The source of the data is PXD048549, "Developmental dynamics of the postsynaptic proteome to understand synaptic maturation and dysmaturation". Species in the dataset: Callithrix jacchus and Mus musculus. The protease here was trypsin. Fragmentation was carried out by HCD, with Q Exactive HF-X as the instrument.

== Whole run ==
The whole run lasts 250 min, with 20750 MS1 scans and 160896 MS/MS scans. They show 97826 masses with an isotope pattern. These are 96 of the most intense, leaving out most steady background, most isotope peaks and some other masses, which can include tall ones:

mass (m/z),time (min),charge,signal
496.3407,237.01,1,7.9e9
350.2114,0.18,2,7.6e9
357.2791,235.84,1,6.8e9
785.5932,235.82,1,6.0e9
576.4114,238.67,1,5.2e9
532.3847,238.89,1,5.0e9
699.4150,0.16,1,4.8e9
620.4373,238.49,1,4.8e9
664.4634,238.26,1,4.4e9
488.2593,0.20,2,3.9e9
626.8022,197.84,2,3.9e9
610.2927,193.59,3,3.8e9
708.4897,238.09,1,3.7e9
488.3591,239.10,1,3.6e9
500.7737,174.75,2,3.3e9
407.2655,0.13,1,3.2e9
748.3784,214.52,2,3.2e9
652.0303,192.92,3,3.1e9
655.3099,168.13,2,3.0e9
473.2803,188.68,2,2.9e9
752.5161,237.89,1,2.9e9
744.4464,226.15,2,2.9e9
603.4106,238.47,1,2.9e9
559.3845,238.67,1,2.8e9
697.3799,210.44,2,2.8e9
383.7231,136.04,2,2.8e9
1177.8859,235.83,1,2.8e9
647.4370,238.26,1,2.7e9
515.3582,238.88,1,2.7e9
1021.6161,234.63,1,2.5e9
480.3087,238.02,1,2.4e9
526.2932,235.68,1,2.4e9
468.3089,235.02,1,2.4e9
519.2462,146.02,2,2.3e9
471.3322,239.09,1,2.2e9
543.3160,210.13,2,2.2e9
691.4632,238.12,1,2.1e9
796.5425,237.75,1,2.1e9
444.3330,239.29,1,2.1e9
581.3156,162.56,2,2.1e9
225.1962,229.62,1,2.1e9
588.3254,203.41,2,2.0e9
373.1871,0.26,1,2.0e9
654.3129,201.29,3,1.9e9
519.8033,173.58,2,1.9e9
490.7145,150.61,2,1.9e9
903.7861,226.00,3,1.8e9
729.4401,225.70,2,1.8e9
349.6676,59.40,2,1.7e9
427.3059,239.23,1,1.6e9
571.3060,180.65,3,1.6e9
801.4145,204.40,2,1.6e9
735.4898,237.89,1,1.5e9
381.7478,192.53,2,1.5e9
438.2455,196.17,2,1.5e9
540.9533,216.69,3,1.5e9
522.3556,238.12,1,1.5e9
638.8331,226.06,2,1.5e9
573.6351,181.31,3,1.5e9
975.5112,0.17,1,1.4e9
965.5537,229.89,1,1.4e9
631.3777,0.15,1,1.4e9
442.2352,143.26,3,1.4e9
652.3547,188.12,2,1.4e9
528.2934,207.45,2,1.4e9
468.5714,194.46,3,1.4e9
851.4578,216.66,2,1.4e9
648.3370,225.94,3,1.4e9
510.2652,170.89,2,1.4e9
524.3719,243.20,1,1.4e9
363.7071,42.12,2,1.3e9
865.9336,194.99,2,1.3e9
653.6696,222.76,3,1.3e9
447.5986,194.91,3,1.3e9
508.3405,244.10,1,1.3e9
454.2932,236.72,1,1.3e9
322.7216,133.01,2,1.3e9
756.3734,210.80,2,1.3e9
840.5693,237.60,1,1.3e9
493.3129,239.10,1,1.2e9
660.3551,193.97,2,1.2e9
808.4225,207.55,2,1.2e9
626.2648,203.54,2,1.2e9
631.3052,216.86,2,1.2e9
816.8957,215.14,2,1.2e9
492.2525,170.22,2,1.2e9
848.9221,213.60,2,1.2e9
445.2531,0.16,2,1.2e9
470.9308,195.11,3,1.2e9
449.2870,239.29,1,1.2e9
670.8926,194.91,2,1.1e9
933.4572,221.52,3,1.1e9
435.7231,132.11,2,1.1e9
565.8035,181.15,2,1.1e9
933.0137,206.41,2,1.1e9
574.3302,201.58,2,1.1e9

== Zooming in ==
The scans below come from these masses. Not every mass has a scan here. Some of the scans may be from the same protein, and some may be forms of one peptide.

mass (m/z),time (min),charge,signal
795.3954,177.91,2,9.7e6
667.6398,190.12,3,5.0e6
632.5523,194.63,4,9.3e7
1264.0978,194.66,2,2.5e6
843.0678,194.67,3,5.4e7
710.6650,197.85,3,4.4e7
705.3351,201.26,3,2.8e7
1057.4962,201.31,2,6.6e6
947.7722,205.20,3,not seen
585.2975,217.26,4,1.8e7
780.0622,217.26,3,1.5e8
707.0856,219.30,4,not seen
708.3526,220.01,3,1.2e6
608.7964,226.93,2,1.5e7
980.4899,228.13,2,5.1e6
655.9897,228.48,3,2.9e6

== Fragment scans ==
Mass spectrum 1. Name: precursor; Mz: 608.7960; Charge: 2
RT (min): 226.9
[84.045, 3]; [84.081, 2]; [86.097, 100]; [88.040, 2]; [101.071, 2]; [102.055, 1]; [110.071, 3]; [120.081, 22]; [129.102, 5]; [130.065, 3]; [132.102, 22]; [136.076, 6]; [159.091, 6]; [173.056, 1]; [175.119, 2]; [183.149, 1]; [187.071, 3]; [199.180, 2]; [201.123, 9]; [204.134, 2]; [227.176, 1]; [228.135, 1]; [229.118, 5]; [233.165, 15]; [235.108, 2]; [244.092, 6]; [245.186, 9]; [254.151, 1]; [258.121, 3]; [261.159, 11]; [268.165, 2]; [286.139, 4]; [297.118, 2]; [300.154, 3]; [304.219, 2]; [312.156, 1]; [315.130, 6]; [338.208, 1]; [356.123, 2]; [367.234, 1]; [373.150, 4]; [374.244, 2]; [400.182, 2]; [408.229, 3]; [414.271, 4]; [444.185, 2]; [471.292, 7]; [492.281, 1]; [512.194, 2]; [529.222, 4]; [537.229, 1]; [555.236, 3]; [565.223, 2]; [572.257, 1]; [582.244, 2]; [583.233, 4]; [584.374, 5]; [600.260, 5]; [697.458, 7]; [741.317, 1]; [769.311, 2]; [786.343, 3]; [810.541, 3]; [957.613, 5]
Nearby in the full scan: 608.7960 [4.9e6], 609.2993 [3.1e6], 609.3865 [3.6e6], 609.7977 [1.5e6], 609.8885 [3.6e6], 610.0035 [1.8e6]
Best candidate: DGLNEAWADLL
How sure: almost certain
Source protein: Spectrin beta chain (SPTBN1, U3CSG0)
Identified fragments:
132.10	y1
245.19	y2
173.06	b2
286.14	b3
400.18	b4
529.22	b5
600.26	b6
786.34	b7
227.18	y2-H2O
512.19	b5-NH3
582.24	b6-H2O
583.23	b6-NH3
769.31	b7-NH3
88.04	a1
187.07	internal-AD
201.12	internal-DL-CO
228.14	internal-LN
229.12	internal-DL
244.09	internal-NE
258.12	internal-AW
297.12	internal-NEA-H2O
300.15	internal-ADL
315.13	internal-NEA
373.15	internal-WAD
444.19	internal-AWAD
84.05	imm(E-H2O)
86.10	imm(L/I)
102.06	imm(E)
159.09	imm(W)

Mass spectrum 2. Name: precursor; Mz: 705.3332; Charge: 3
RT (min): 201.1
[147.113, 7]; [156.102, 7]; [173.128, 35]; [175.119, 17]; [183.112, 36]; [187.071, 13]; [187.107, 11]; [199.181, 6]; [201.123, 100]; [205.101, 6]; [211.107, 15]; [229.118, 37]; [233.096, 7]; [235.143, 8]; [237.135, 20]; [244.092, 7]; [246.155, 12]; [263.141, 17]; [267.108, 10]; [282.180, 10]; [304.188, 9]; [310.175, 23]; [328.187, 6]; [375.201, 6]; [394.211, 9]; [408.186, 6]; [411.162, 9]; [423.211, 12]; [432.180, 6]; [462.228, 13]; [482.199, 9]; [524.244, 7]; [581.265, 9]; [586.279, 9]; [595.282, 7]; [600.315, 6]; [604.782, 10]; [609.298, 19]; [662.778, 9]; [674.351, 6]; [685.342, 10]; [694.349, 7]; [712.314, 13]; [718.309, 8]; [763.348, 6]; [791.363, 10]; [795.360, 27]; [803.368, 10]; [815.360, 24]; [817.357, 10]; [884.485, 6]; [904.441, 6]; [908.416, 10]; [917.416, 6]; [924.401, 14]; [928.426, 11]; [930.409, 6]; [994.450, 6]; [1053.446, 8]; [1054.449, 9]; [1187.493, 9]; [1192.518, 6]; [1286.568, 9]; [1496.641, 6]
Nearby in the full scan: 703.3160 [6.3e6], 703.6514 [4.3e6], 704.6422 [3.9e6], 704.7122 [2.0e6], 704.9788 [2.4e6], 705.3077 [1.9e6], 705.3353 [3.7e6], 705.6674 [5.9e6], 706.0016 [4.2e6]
Best candidate: EVVAGSHELGQDYEHVTML
How sure: highly likely
Source protein: Spectrin beta chain (SPTBN1, U3CSG0)
Identified fragments:
263.14	y2
600.32	y5
1192.52	y10
229.12	b2
328.19	b3
211.11	b2-H2O
310.18	b3-H2O
791.36	b8-H2O
904.44	b9-H2O
1496.64	b14-H2O
817.36	b15-H2O++
917.42	b17-H2O++
201.12	a2
411.16	internal-GSHE

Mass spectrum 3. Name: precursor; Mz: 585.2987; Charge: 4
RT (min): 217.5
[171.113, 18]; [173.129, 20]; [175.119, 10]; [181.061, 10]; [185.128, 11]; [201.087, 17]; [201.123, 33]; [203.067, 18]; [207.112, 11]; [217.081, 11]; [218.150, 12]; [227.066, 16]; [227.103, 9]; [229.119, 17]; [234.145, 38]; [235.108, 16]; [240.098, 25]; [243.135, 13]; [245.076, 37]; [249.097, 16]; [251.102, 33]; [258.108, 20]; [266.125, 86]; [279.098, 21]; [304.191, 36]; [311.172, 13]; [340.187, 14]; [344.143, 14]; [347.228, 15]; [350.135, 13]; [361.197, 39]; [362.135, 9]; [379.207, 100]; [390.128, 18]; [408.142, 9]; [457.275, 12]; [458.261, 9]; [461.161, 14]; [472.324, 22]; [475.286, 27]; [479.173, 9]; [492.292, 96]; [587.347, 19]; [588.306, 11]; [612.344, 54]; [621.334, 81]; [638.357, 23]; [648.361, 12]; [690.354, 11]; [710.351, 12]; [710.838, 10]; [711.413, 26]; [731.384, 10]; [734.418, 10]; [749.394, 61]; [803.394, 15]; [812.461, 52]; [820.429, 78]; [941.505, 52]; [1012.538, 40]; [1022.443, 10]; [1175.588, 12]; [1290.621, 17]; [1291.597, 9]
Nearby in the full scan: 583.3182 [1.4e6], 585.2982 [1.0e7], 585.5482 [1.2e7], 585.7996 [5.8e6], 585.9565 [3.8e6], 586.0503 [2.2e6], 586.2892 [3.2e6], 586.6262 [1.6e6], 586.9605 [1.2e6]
Best candidate: HQILEQAVEDYAETVHQLSK
How sure: almost certain
Source protein: Spectrin beta chain (SPTBN1, U3CSG0)
Identified fragments:
234.15	y2
347.23	y3
475.29	y4
612.34	y5
711.41	y6
812.46	y7
941.51	y8
1012.54	y9
588.31	y10++
1290.62	y11
266.13	b2
379.21	b3
492.29	b4
621.33	b5
311.17	b5++
749.39	b6
820.43	b7
457.28	y4-H2O
458.26	y4-NH3
249.10	b2-NH3
361.20	b3-H2O
731.38	b6-H2O
171.11	internal-AV
173.13	internal-TV-CO
201.09	internal-AE
201.12	internal-TV
207.11	internal-YA-CO
217.08	internal-ED-CO
227.07	internal-ED-H2O
229.12	internal-VE
235.11	internal-YA
240.10	internal-EQ-H2O
243.14	internal-LE
245.08	internal-ED
251.10	internal-DY-CO
258.11	internal-EQ
279.10	internal-DY
344.14	internal-VED
350.14	internal-DYA
390.13	internal-EDY-H2O
408.14	internal-EDY
Apparently also in the isolation window: SDEEYRELFDLALR [z=3] - y1 175.12, b2 203.07, y4 472.32, y5 587.35, y6 734.42, b8 1022.44

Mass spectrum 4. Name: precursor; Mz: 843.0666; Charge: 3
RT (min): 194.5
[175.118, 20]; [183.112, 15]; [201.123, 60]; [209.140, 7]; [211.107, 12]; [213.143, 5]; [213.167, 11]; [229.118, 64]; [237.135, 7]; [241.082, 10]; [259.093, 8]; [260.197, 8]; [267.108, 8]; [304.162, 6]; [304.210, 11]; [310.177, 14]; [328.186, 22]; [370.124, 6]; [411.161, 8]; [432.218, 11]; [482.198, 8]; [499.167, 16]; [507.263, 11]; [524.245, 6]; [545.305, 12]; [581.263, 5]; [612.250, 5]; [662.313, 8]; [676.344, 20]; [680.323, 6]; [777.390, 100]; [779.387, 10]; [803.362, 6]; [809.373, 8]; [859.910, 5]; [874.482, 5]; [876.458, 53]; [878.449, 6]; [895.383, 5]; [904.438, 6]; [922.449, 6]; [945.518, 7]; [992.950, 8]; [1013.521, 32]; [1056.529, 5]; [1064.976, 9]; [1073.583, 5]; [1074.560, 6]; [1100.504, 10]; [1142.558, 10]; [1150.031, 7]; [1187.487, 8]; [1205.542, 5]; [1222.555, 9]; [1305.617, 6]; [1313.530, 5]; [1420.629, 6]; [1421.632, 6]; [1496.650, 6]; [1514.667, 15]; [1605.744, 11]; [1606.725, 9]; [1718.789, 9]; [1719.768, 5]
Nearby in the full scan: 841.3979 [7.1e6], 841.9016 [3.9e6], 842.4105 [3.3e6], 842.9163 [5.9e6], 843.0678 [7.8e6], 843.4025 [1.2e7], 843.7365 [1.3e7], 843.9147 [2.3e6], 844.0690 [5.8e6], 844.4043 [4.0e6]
Relative to scan 2, this peptide measures about 413.20 Da heavier. Shared peaks include that scan's b2 and b3. Moved by the same mass: that scan's y2 to 676.34 (y5 here), y5 to 1013.52 (y8 here), y10 to 1605.74 (y13 here).
Best candidate: EVVAGSHELGQDYEHVTMLQER
How sure: almost certain
Source protein: Spectrin beta chain (SPTBN1, U3CSG0)
Identified fragments:
175.12	y1
304.16	y2
432.22	y3
545.31	y4
676.34	y5
777.39	y6
876.46	y7
1013.52	y8
507.26	y8++
1142.56	y9
1305.62	y10
1420.63	y11
1605.74	y13
803.36	y13++
1718.79	y14
859.91	y14++
992.95	y16++
1064.98	y18++
1100.50	y19++
1150.03	y20++
229.12	b2
328.19	b3
680.32	b7
809.37	b8
922.45	b9
1222.56	b12
1514.67	b14
211.11	b2-H2O
310.18	b3-H2O
662.31	b7-H2O
904.44	b9-H2O
1205.54	b12-NH3
1496.65	b14-H2O
201.12	a2
209.14	internal-HV-CO
237.14	internal-HV
267.11	internal-HE
411.16	internal-GSHE
1421.63	y11 isotope

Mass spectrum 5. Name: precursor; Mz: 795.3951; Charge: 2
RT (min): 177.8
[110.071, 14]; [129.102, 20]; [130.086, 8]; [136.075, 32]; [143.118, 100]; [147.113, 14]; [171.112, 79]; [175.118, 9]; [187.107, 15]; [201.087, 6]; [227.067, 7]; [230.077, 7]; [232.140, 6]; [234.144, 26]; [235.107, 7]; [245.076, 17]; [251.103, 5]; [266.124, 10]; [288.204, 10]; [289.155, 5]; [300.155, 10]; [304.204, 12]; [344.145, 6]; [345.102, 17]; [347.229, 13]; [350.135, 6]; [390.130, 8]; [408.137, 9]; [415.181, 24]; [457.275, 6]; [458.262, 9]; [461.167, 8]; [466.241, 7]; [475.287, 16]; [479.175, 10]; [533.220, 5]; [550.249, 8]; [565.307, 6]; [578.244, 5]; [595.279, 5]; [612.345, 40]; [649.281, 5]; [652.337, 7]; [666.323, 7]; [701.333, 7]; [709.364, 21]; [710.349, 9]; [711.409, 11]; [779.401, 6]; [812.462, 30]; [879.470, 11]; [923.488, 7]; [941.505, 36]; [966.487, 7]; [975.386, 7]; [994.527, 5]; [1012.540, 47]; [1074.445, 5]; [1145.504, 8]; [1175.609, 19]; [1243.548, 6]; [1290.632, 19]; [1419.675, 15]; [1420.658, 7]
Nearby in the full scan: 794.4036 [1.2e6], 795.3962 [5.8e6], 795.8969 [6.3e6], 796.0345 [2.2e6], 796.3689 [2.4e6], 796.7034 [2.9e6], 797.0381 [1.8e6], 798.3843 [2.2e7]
Relative to scan 3, the neutral mass is about 748.39 Da lighter. Shared peaks include that scan's y3, y4, y5, y6, y7, y8, y9 and y11.
Best candidate: AVEDYAETVHQLSK
How sure: almost certain
Source protein: Spectrin beta chain (SPTBN1, U3CSG0)
Identified fragments:
147.11	y1
234.14	y2
347.23	y3
475.29	y4
612.35	y5
711.41	y6
812.46	y7
941.51	y8
1012.54	y9
1175.61	y10
1290.63	y11
1419.68	y12
171.11	b2
300.16	b3
415.18	b4
578.24	b5
649.28	b6
1243.55	b11
129.10	y1-H2O
130.09	y1-NH3
457.28	y4-H2O
458.26	y4-NH3
923.49	y8-H2O
994.53	y9-H2O
701.33	y12-H2O++
143.12	a2
550.25	a5
201.09	internal-AE
227.07	internal-ED-H2O
235.11	internal-YA
245.08	internal-ED
266.12	internal-HQ
344.15	internal-VED
350.14	internal-DYA
390.13	internal-EDY-H2O
408.14	internal-EDY
466.24	internal-TVHQ
479.18	internal-EDYA
110.07	imm(H)
136.08	imm(Y)

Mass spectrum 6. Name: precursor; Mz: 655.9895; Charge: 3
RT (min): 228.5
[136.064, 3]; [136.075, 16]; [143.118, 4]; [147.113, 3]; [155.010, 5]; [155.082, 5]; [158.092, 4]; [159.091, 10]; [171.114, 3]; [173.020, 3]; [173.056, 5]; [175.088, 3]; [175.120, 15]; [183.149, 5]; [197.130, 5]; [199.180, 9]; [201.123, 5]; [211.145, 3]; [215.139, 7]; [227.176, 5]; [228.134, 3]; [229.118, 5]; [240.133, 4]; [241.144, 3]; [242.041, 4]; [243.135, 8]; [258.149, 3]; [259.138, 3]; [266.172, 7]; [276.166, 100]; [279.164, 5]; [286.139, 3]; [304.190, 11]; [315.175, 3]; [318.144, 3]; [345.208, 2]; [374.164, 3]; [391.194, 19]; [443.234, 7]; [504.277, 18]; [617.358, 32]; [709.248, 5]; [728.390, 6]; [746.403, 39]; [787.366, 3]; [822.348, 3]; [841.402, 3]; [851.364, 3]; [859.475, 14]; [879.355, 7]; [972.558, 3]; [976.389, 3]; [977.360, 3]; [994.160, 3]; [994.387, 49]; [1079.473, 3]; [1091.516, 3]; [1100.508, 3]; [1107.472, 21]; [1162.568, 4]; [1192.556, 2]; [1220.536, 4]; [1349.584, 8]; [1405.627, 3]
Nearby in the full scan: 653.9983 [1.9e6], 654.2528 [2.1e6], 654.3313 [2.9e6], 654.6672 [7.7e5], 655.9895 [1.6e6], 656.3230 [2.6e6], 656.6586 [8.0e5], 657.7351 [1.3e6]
Best candidate: DGLNEAWADLLELIDTR and a sodium ion in place of a proton (+21.982 Da), position not fixed by the fragments
How sure: highly likely
Source protein: Spectrin beta chain (SPTBN1, U3CSG0)
Identified fragments:
175.12	y1
276.17	y2
391.19	y3
504.28	y4
617.36	y5
746.40	y6
859.48	y7
972.56	y8
173.06	b2
286.14	b3
994.39	b9
1107.47	b10
1349.58	b12
158.09	y1-NH3
259.14	y2-NH3
374.16	y3-NH3
728.39	y6-H2O
976.39	b9-H2O
977.36	b9-NH3
258.15	a3
1079.47	a10
143.12	internal-GL-CO
171.11	internal-GL
199.18	internal-LL-CO
201.12	internal-ID-CO
215.14	internal-LE-CO
227.18	internal-LL
228.13	internal-LN
229.12	internal-ID
243.14	internal-LE
159.09	imm(W)

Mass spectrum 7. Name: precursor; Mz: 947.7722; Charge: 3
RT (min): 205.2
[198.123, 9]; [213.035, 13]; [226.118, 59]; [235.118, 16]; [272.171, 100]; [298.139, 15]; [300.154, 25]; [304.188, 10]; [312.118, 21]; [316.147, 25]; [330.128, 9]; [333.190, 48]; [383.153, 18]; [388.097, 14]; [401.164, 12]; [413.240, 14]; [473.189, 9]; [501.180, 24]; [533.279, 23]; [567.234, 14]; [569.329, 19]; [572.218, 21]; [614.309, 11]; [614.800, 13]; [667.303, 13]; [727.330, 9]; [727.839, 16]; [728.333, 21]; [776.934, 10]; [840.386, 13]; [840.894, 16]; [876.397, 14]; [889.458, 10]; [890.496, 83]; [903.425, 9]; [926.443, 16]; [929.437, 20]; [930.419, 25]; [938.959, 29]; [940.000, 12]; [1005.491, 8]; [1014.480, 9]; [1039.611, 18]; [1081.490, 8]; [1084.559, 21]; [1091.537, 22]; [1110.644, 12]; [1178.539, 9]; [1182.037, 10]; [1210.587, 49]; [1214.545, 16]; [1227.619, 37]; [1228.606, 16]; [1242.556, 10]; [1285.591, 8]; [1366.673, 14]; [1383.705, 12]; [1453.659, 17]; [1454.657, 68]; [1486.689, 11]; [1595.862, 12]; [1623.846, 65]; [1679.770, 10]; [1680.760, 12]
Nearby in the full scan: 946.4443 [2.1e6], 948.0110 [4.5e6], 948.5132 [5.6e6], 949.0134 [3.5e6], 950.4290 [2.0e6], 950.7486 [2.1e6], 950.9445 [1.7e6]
Best candidate: VDTVN(+0.98)HM(+15.99)ADELINSGHSDAATIAEWK
How sure: highly likely
Source protein: Spectrin beta chain (SPTBN1, U3CSG0)
Identified fragments:
333.19	y2
533.28	y4
1091.54	y10
1228.61	y11
614.80	y11++
1486.69	y14
1014.48	y19++
316.15	b3
667.30	b6
1210.59	y11-H2O
1005.49	y19-H2O++
298.14	b3-H2O
1182.04	b23-NH3++

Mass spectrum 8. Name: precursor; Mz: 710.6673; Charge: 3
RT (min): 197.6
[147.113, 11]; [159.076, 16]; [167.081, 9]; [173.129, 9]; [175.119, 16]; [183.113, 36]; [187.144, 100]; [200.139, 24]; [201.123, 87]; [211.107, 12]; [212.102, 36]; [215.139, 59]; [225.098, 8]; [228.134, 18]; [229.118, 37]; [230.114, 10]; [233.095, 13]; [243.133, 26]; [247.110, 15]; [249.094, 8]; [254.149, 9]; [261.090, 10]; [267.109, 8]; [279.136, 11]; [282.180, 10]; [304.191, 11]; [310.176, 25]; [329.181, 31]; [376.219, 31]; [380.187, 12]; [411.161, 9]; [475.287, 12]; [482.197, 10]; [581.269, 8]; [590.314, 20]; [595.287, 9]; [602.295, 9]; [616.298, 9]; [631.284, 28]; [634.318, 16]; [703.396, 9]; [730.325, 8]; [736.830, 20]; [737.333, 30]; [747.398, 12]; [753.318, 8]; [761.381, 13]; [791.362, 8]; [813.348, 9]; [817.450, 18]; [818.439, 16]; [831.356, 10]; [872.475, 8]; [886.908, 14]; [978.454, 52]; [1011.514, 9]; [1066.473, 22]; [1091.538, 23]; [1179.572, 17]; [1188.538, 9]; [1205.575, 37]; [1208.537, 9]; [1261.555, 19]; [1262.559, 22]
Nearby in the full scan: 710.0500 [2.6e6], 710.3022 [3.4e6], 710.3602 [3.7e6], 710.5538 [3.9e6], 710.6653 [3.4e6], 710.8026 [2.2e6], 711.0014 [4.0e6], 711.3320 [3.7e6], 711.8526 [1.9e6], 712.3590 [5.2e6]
Against scan 2, this peptide measures about 16.00 Da heavier. The peaks in common include that scan's b2. Moved by the same mass: that scan's y2 to 279.14, y10 to 1208.54.
Best candidate: EVVAGSHELGQDYEHVTM(+15.99)L
How sure: about even
Source protein: Spectrin beta chain (SPTBN1, U3CSG0), if the peptide is right
Identified fragments:
279.14	y2
380.19	y3
1208.54	y10
229.12	b2
215.14	y2-CH4SO
211.11	b2-H2O
310.18	b3-H2O
791.36	b8-H2O
201.12	a2

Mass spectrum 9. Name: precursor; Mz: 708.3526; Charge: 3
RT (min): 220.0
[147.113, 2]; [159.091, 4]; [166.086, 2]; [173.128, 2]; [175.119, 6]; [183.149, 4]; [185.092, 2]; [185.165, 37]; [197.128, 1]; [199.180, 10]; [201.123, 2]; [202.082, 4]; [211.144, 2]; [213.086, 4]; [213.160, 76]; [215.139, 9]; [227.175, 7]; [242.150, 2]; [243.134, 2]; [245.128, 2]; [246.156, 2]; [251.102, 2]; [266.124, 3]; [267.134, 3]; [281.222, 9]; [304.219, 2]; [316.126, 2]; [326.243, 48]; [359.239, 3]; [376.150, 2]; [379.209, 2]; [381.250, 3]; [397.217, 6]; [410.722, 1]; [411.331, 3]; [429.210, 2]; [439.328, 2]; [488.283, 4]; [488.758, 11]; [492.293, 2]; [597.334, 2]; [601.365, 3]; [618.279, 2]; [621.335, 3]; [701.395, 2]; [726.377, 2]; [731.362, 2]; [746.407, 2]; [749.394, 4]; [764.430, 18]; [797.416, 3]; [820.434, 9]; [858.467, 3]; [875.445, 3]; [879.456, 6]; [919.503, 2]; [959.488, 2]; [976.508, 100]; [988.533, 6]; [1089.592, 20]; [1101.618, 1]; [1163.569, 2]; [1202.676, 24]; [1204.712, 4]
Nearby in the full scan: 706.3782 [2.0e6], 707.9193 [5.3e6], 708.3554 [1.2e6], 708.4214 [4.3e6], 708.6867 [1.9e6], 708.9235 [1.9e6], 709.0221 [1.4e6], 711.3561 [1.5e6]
Relative to scan 3, the neutral mass is about 215.13 Da lighter. The peaks in common include that scan's b2, b3, b4, b5, b6 and b7. Moved by the same mass: that scan's y5 to 397.22 (y3 here), y7 to 597.33 (y5 here), y8 to 726.38 (y6 here), y9 to 797.42 (y7 here).
Best candidate: HQILEQAVEDYAETVHQL
How sure: highly likely
Source protein: Spectrin beta chain (SPTBN1, U3CSG0)
Identified fragments:
397.22	y3
597.33	y5
726.38	y6
797.42	y7
266.12	b2
379.21	b3
492.29	b4
621.34	b5
749.39	b6
820.43	b7
410.72	b7++
919.50	b8
1163.57	b10
242.15	y2-H2O
243.13	y2-NH3

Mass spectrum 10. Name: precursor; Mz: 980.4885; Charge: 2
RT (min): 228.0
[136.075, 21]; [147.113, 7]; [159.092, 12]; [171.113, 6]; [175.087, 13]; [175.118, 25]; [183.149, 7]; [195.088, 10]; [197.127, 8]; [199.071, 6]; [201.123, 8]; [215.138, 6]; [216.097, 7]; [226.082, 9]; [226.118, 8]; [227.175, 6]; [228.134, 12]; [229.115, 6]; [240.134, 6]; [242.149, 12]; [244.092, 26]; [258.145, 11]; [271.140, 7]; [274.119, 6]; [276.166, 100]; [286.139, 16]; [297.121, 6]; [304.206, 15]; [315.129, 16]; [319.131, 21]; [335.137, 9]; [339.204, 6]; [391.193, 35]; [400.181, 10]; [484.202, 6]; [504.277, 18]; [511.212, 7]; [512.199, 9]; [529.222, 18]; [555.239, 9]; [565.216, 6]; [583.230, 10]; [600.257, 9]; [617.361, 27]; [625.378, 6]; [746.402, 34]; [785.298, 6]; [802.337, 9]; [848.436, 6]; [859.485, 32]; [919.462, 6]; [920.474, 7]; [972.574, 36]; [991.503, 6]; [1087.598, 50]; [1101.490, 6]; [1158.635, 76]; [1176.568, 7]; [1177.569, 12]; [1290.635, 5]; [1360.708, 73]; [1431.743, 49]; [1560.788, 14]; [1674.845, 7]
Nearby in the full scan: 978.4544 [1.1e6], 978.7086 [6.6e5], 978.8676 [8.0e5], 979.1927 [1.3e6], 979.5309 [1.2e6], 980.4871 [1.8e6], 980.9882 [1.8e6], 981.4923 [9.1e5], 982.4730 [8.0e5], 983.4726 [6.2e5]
Relative to scan 6, the neutral mass is about 5.98 Da lighter. Recurring here: that scan's y1, y2, y3, y4, y5, y6, y7 and y8. Shifted by that mass: that scan's b10 to 1101.49.
Best candidate: DGLNEAW(+15.99)ADLLELIDTR
How sure: highly likely
Source protein: Spectrin beta chain (SPTBN1, U3CSG0)
Identified fragments:
175.12	y1
276.17	y2
391.19	y3
504.28	y4
617.36	y5
746.40	y6
859.49	y7
972.57	y8
1087.60	y9
1158.64	y10
1360.71	y11
1431.74	y12
1560.79	y13
1674.85	y14
286.14	b3
400.18	b4
529.22	b5
600.26	b6
802.34	b7
1101.49	b10
511.21	b5-H2O
512.20	b5-NH3
583.23	b6-NH3
258.15	a3
171.11	internal-GL
201.12	internal-DL-CO
216.10	internal-NE-CO
226.08	internal-NE-H2O
227.18	internal-LL
228.13	internal-LN
229.12	internal-DL
244.09	internal-NE
274.12	internal-AW(+15.99)
297.12	internal-NEA-H2O
315.13	internal-NEA
159.09	imm(W)

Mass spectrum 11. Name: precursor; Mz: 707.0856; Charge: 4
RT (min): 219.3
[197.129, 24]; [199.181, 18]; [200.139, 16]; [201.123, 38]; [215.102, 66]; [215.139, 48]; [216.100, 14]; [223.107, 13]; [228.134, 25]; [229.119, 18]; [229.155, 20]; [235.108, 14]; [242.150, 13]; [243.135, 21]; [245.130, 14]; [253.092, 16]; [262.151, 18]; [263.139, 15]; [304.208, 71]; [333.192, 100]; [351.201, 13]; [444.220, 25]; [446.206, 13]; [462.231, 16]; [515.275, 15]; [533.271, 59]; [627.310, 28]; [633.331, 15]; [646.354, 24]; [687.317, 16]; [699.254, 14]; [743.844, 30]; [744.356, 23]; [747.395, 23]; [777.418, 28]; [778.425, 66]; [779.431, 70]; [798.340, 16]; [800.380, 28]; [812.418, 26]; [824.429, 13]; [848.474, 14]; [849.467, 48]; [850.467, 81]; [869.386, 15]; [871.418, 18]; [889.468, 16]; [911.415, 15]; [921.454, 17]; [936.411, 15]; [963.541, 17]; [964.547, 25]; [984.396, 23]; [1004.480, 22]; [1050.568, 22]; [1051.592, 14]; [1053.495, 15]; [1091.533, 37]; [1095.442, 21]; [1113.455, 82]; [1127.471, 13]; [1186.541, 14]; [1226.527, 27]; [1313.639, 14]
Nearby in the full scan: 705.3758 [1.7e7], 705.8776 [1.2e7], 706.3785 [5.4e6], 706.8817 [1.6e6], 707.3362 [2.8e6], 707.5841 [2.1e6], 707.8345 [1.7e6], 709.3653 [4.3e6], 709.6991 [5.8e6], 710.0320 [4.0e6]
Relative to scan 7, the neutral mass is about 15.98 Da lighter. Shared peaks include scan 7's y2, y4 and y10.
Best candidate: VDTVN(+0.98)HMADELINSGHSDAATIAEWK
How sure: highly likely
Source protein: Spectrin beta chain (SPTBN1, U3CSG0)
Identified fragments:
333.19	y2
462.23	y3
533.27	y4
646.35	y5
747.40	y6
889.47	y8
1091.53	y10
743.84	y14++
800.38	y15++
921.45	y17++
215.10	b2
798.34	b7
869.39	b8
984.40	b9
1113.46	b10
1226.53	b11
911.42	b17++
444.22	y3-H2O
223.11	y3-NH3++
1095.44	b10-H2O

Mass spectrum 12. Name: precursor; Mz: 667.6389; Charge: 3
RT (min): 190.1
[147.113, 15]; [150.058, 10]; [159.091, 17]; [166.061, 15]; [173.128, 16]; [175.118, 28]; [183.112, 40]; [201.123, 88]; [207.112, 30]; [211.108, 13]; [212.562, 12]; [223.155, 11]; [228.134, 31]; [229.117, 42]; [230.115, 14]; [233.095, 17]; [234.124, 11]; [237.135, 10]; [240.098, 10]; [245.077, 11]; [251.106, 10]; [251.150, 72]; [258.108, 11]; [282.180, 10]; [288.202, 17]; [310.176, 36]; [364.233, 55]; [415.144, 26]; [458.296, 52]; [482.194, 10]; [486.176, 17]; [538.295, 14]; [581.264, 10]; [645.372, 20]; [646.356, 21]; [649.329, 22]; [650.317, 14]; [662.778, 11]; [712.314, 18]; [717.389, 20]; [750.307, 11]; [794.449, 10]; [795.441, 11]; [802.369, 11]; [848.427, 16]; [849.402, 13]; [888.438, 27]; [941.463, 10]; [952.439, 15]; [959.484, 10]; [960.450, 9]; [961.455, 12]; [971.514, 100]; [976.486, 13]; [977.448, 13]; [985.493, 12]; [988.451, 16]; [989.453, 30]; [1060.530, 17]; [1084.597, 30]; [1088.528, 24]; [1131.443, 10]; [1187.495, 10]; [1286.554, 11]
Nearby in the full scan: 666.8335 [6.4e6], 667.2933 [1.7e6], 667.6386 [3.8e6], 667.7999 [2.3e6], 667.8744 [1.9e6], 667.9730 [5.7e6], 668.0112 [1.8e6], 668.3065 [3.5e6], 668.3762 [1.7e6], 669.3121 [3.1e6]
Relative to scan 4, the neutral mass is about 526.28 Da lighter. The peaks in common include scan 4's b2. Moved by the same mass: scan 4's y5 to 150.06 (y1 here), y6 to 251.11 (y2 here).
Best candidate: EVVAGSHELGQDYEHVTM
How sure: about even
Source protein: Spectrin beta chain (SPTBN1, U3CSG0), if the peptide is right
Identified fragments:
150.06	y1
251.11	y2
229.12	b2
233.10	y2-H2O
211.11	b2-H2O
310.18	b3-H2O
961.46	b10-H2O
201.12	a2

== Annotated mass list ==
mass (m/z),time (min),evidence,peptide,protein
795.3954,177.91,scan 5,AVEDYAETVHQLSK,SPTBN1
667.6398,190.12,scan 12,EVVAGSHELGQDYEHVTM (uncertain),"SPTBN1, if the peptide is right"
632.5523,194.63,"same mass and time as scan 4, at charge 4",EVVAGSHELGQDYEHVTMLQER,SPTBN1
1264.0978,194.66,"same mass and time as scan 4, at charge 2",EVVAGSHELGQDYEHVTMLQER,SPTBN1
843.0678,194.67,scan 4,EVVAGSHELGQDYEHVTMLQER,SPTBN1
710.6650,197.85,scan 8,EVVAGSHELGQDYEHVTM(+15.99)L (uncertain),"SPTBN1, if the peptide is right"
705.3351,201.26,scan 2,EVVAGSHELGQDYEHVTML,SPTBN1
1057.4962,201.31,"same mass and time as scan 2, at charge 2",EVVAGSHELGQDYEHVTML,SPTBN1
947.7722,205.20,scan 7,VDTVN(+0.98)HM(+15.99)ADELINSGHSDAATIAEWK,SPTBN1
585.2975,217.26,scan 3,HQILEQAVEDYAETVHQLSK,SPTBN1
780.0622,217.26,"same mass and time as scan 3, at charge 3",HQILEQAVEDYAETVHQLSK,SPTBN1
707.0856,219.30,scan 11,VDTVN(+0.98)HMADELINSGHSDAATIAEWK,SPTBN1
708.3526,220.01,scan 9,HQILEQAVEDYAETVHQL,SPTBN1
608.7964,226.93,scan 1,DGLNEAWADLL,SPTBN1
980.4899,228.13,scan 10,DGLNEAW(+15.99)ADLLELIDTR,SPTBN1
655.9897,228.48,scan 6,DGLNEAWADLLELIDTR + a sodium ion in place of a proton (+21.982 Da) (site open),SPTBN1

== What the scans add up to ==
- Scans 1, 2, 3, 4, 5, 6, 7, 9, 10 and 11: 8 peptides of Spectrin beta chain (SPTBN1, U3CSG0). These scans cover residues 1634-1653, 1718-1739 and 1755-1797 of its 2364 residues. Scans 8 and 12 may belong here too.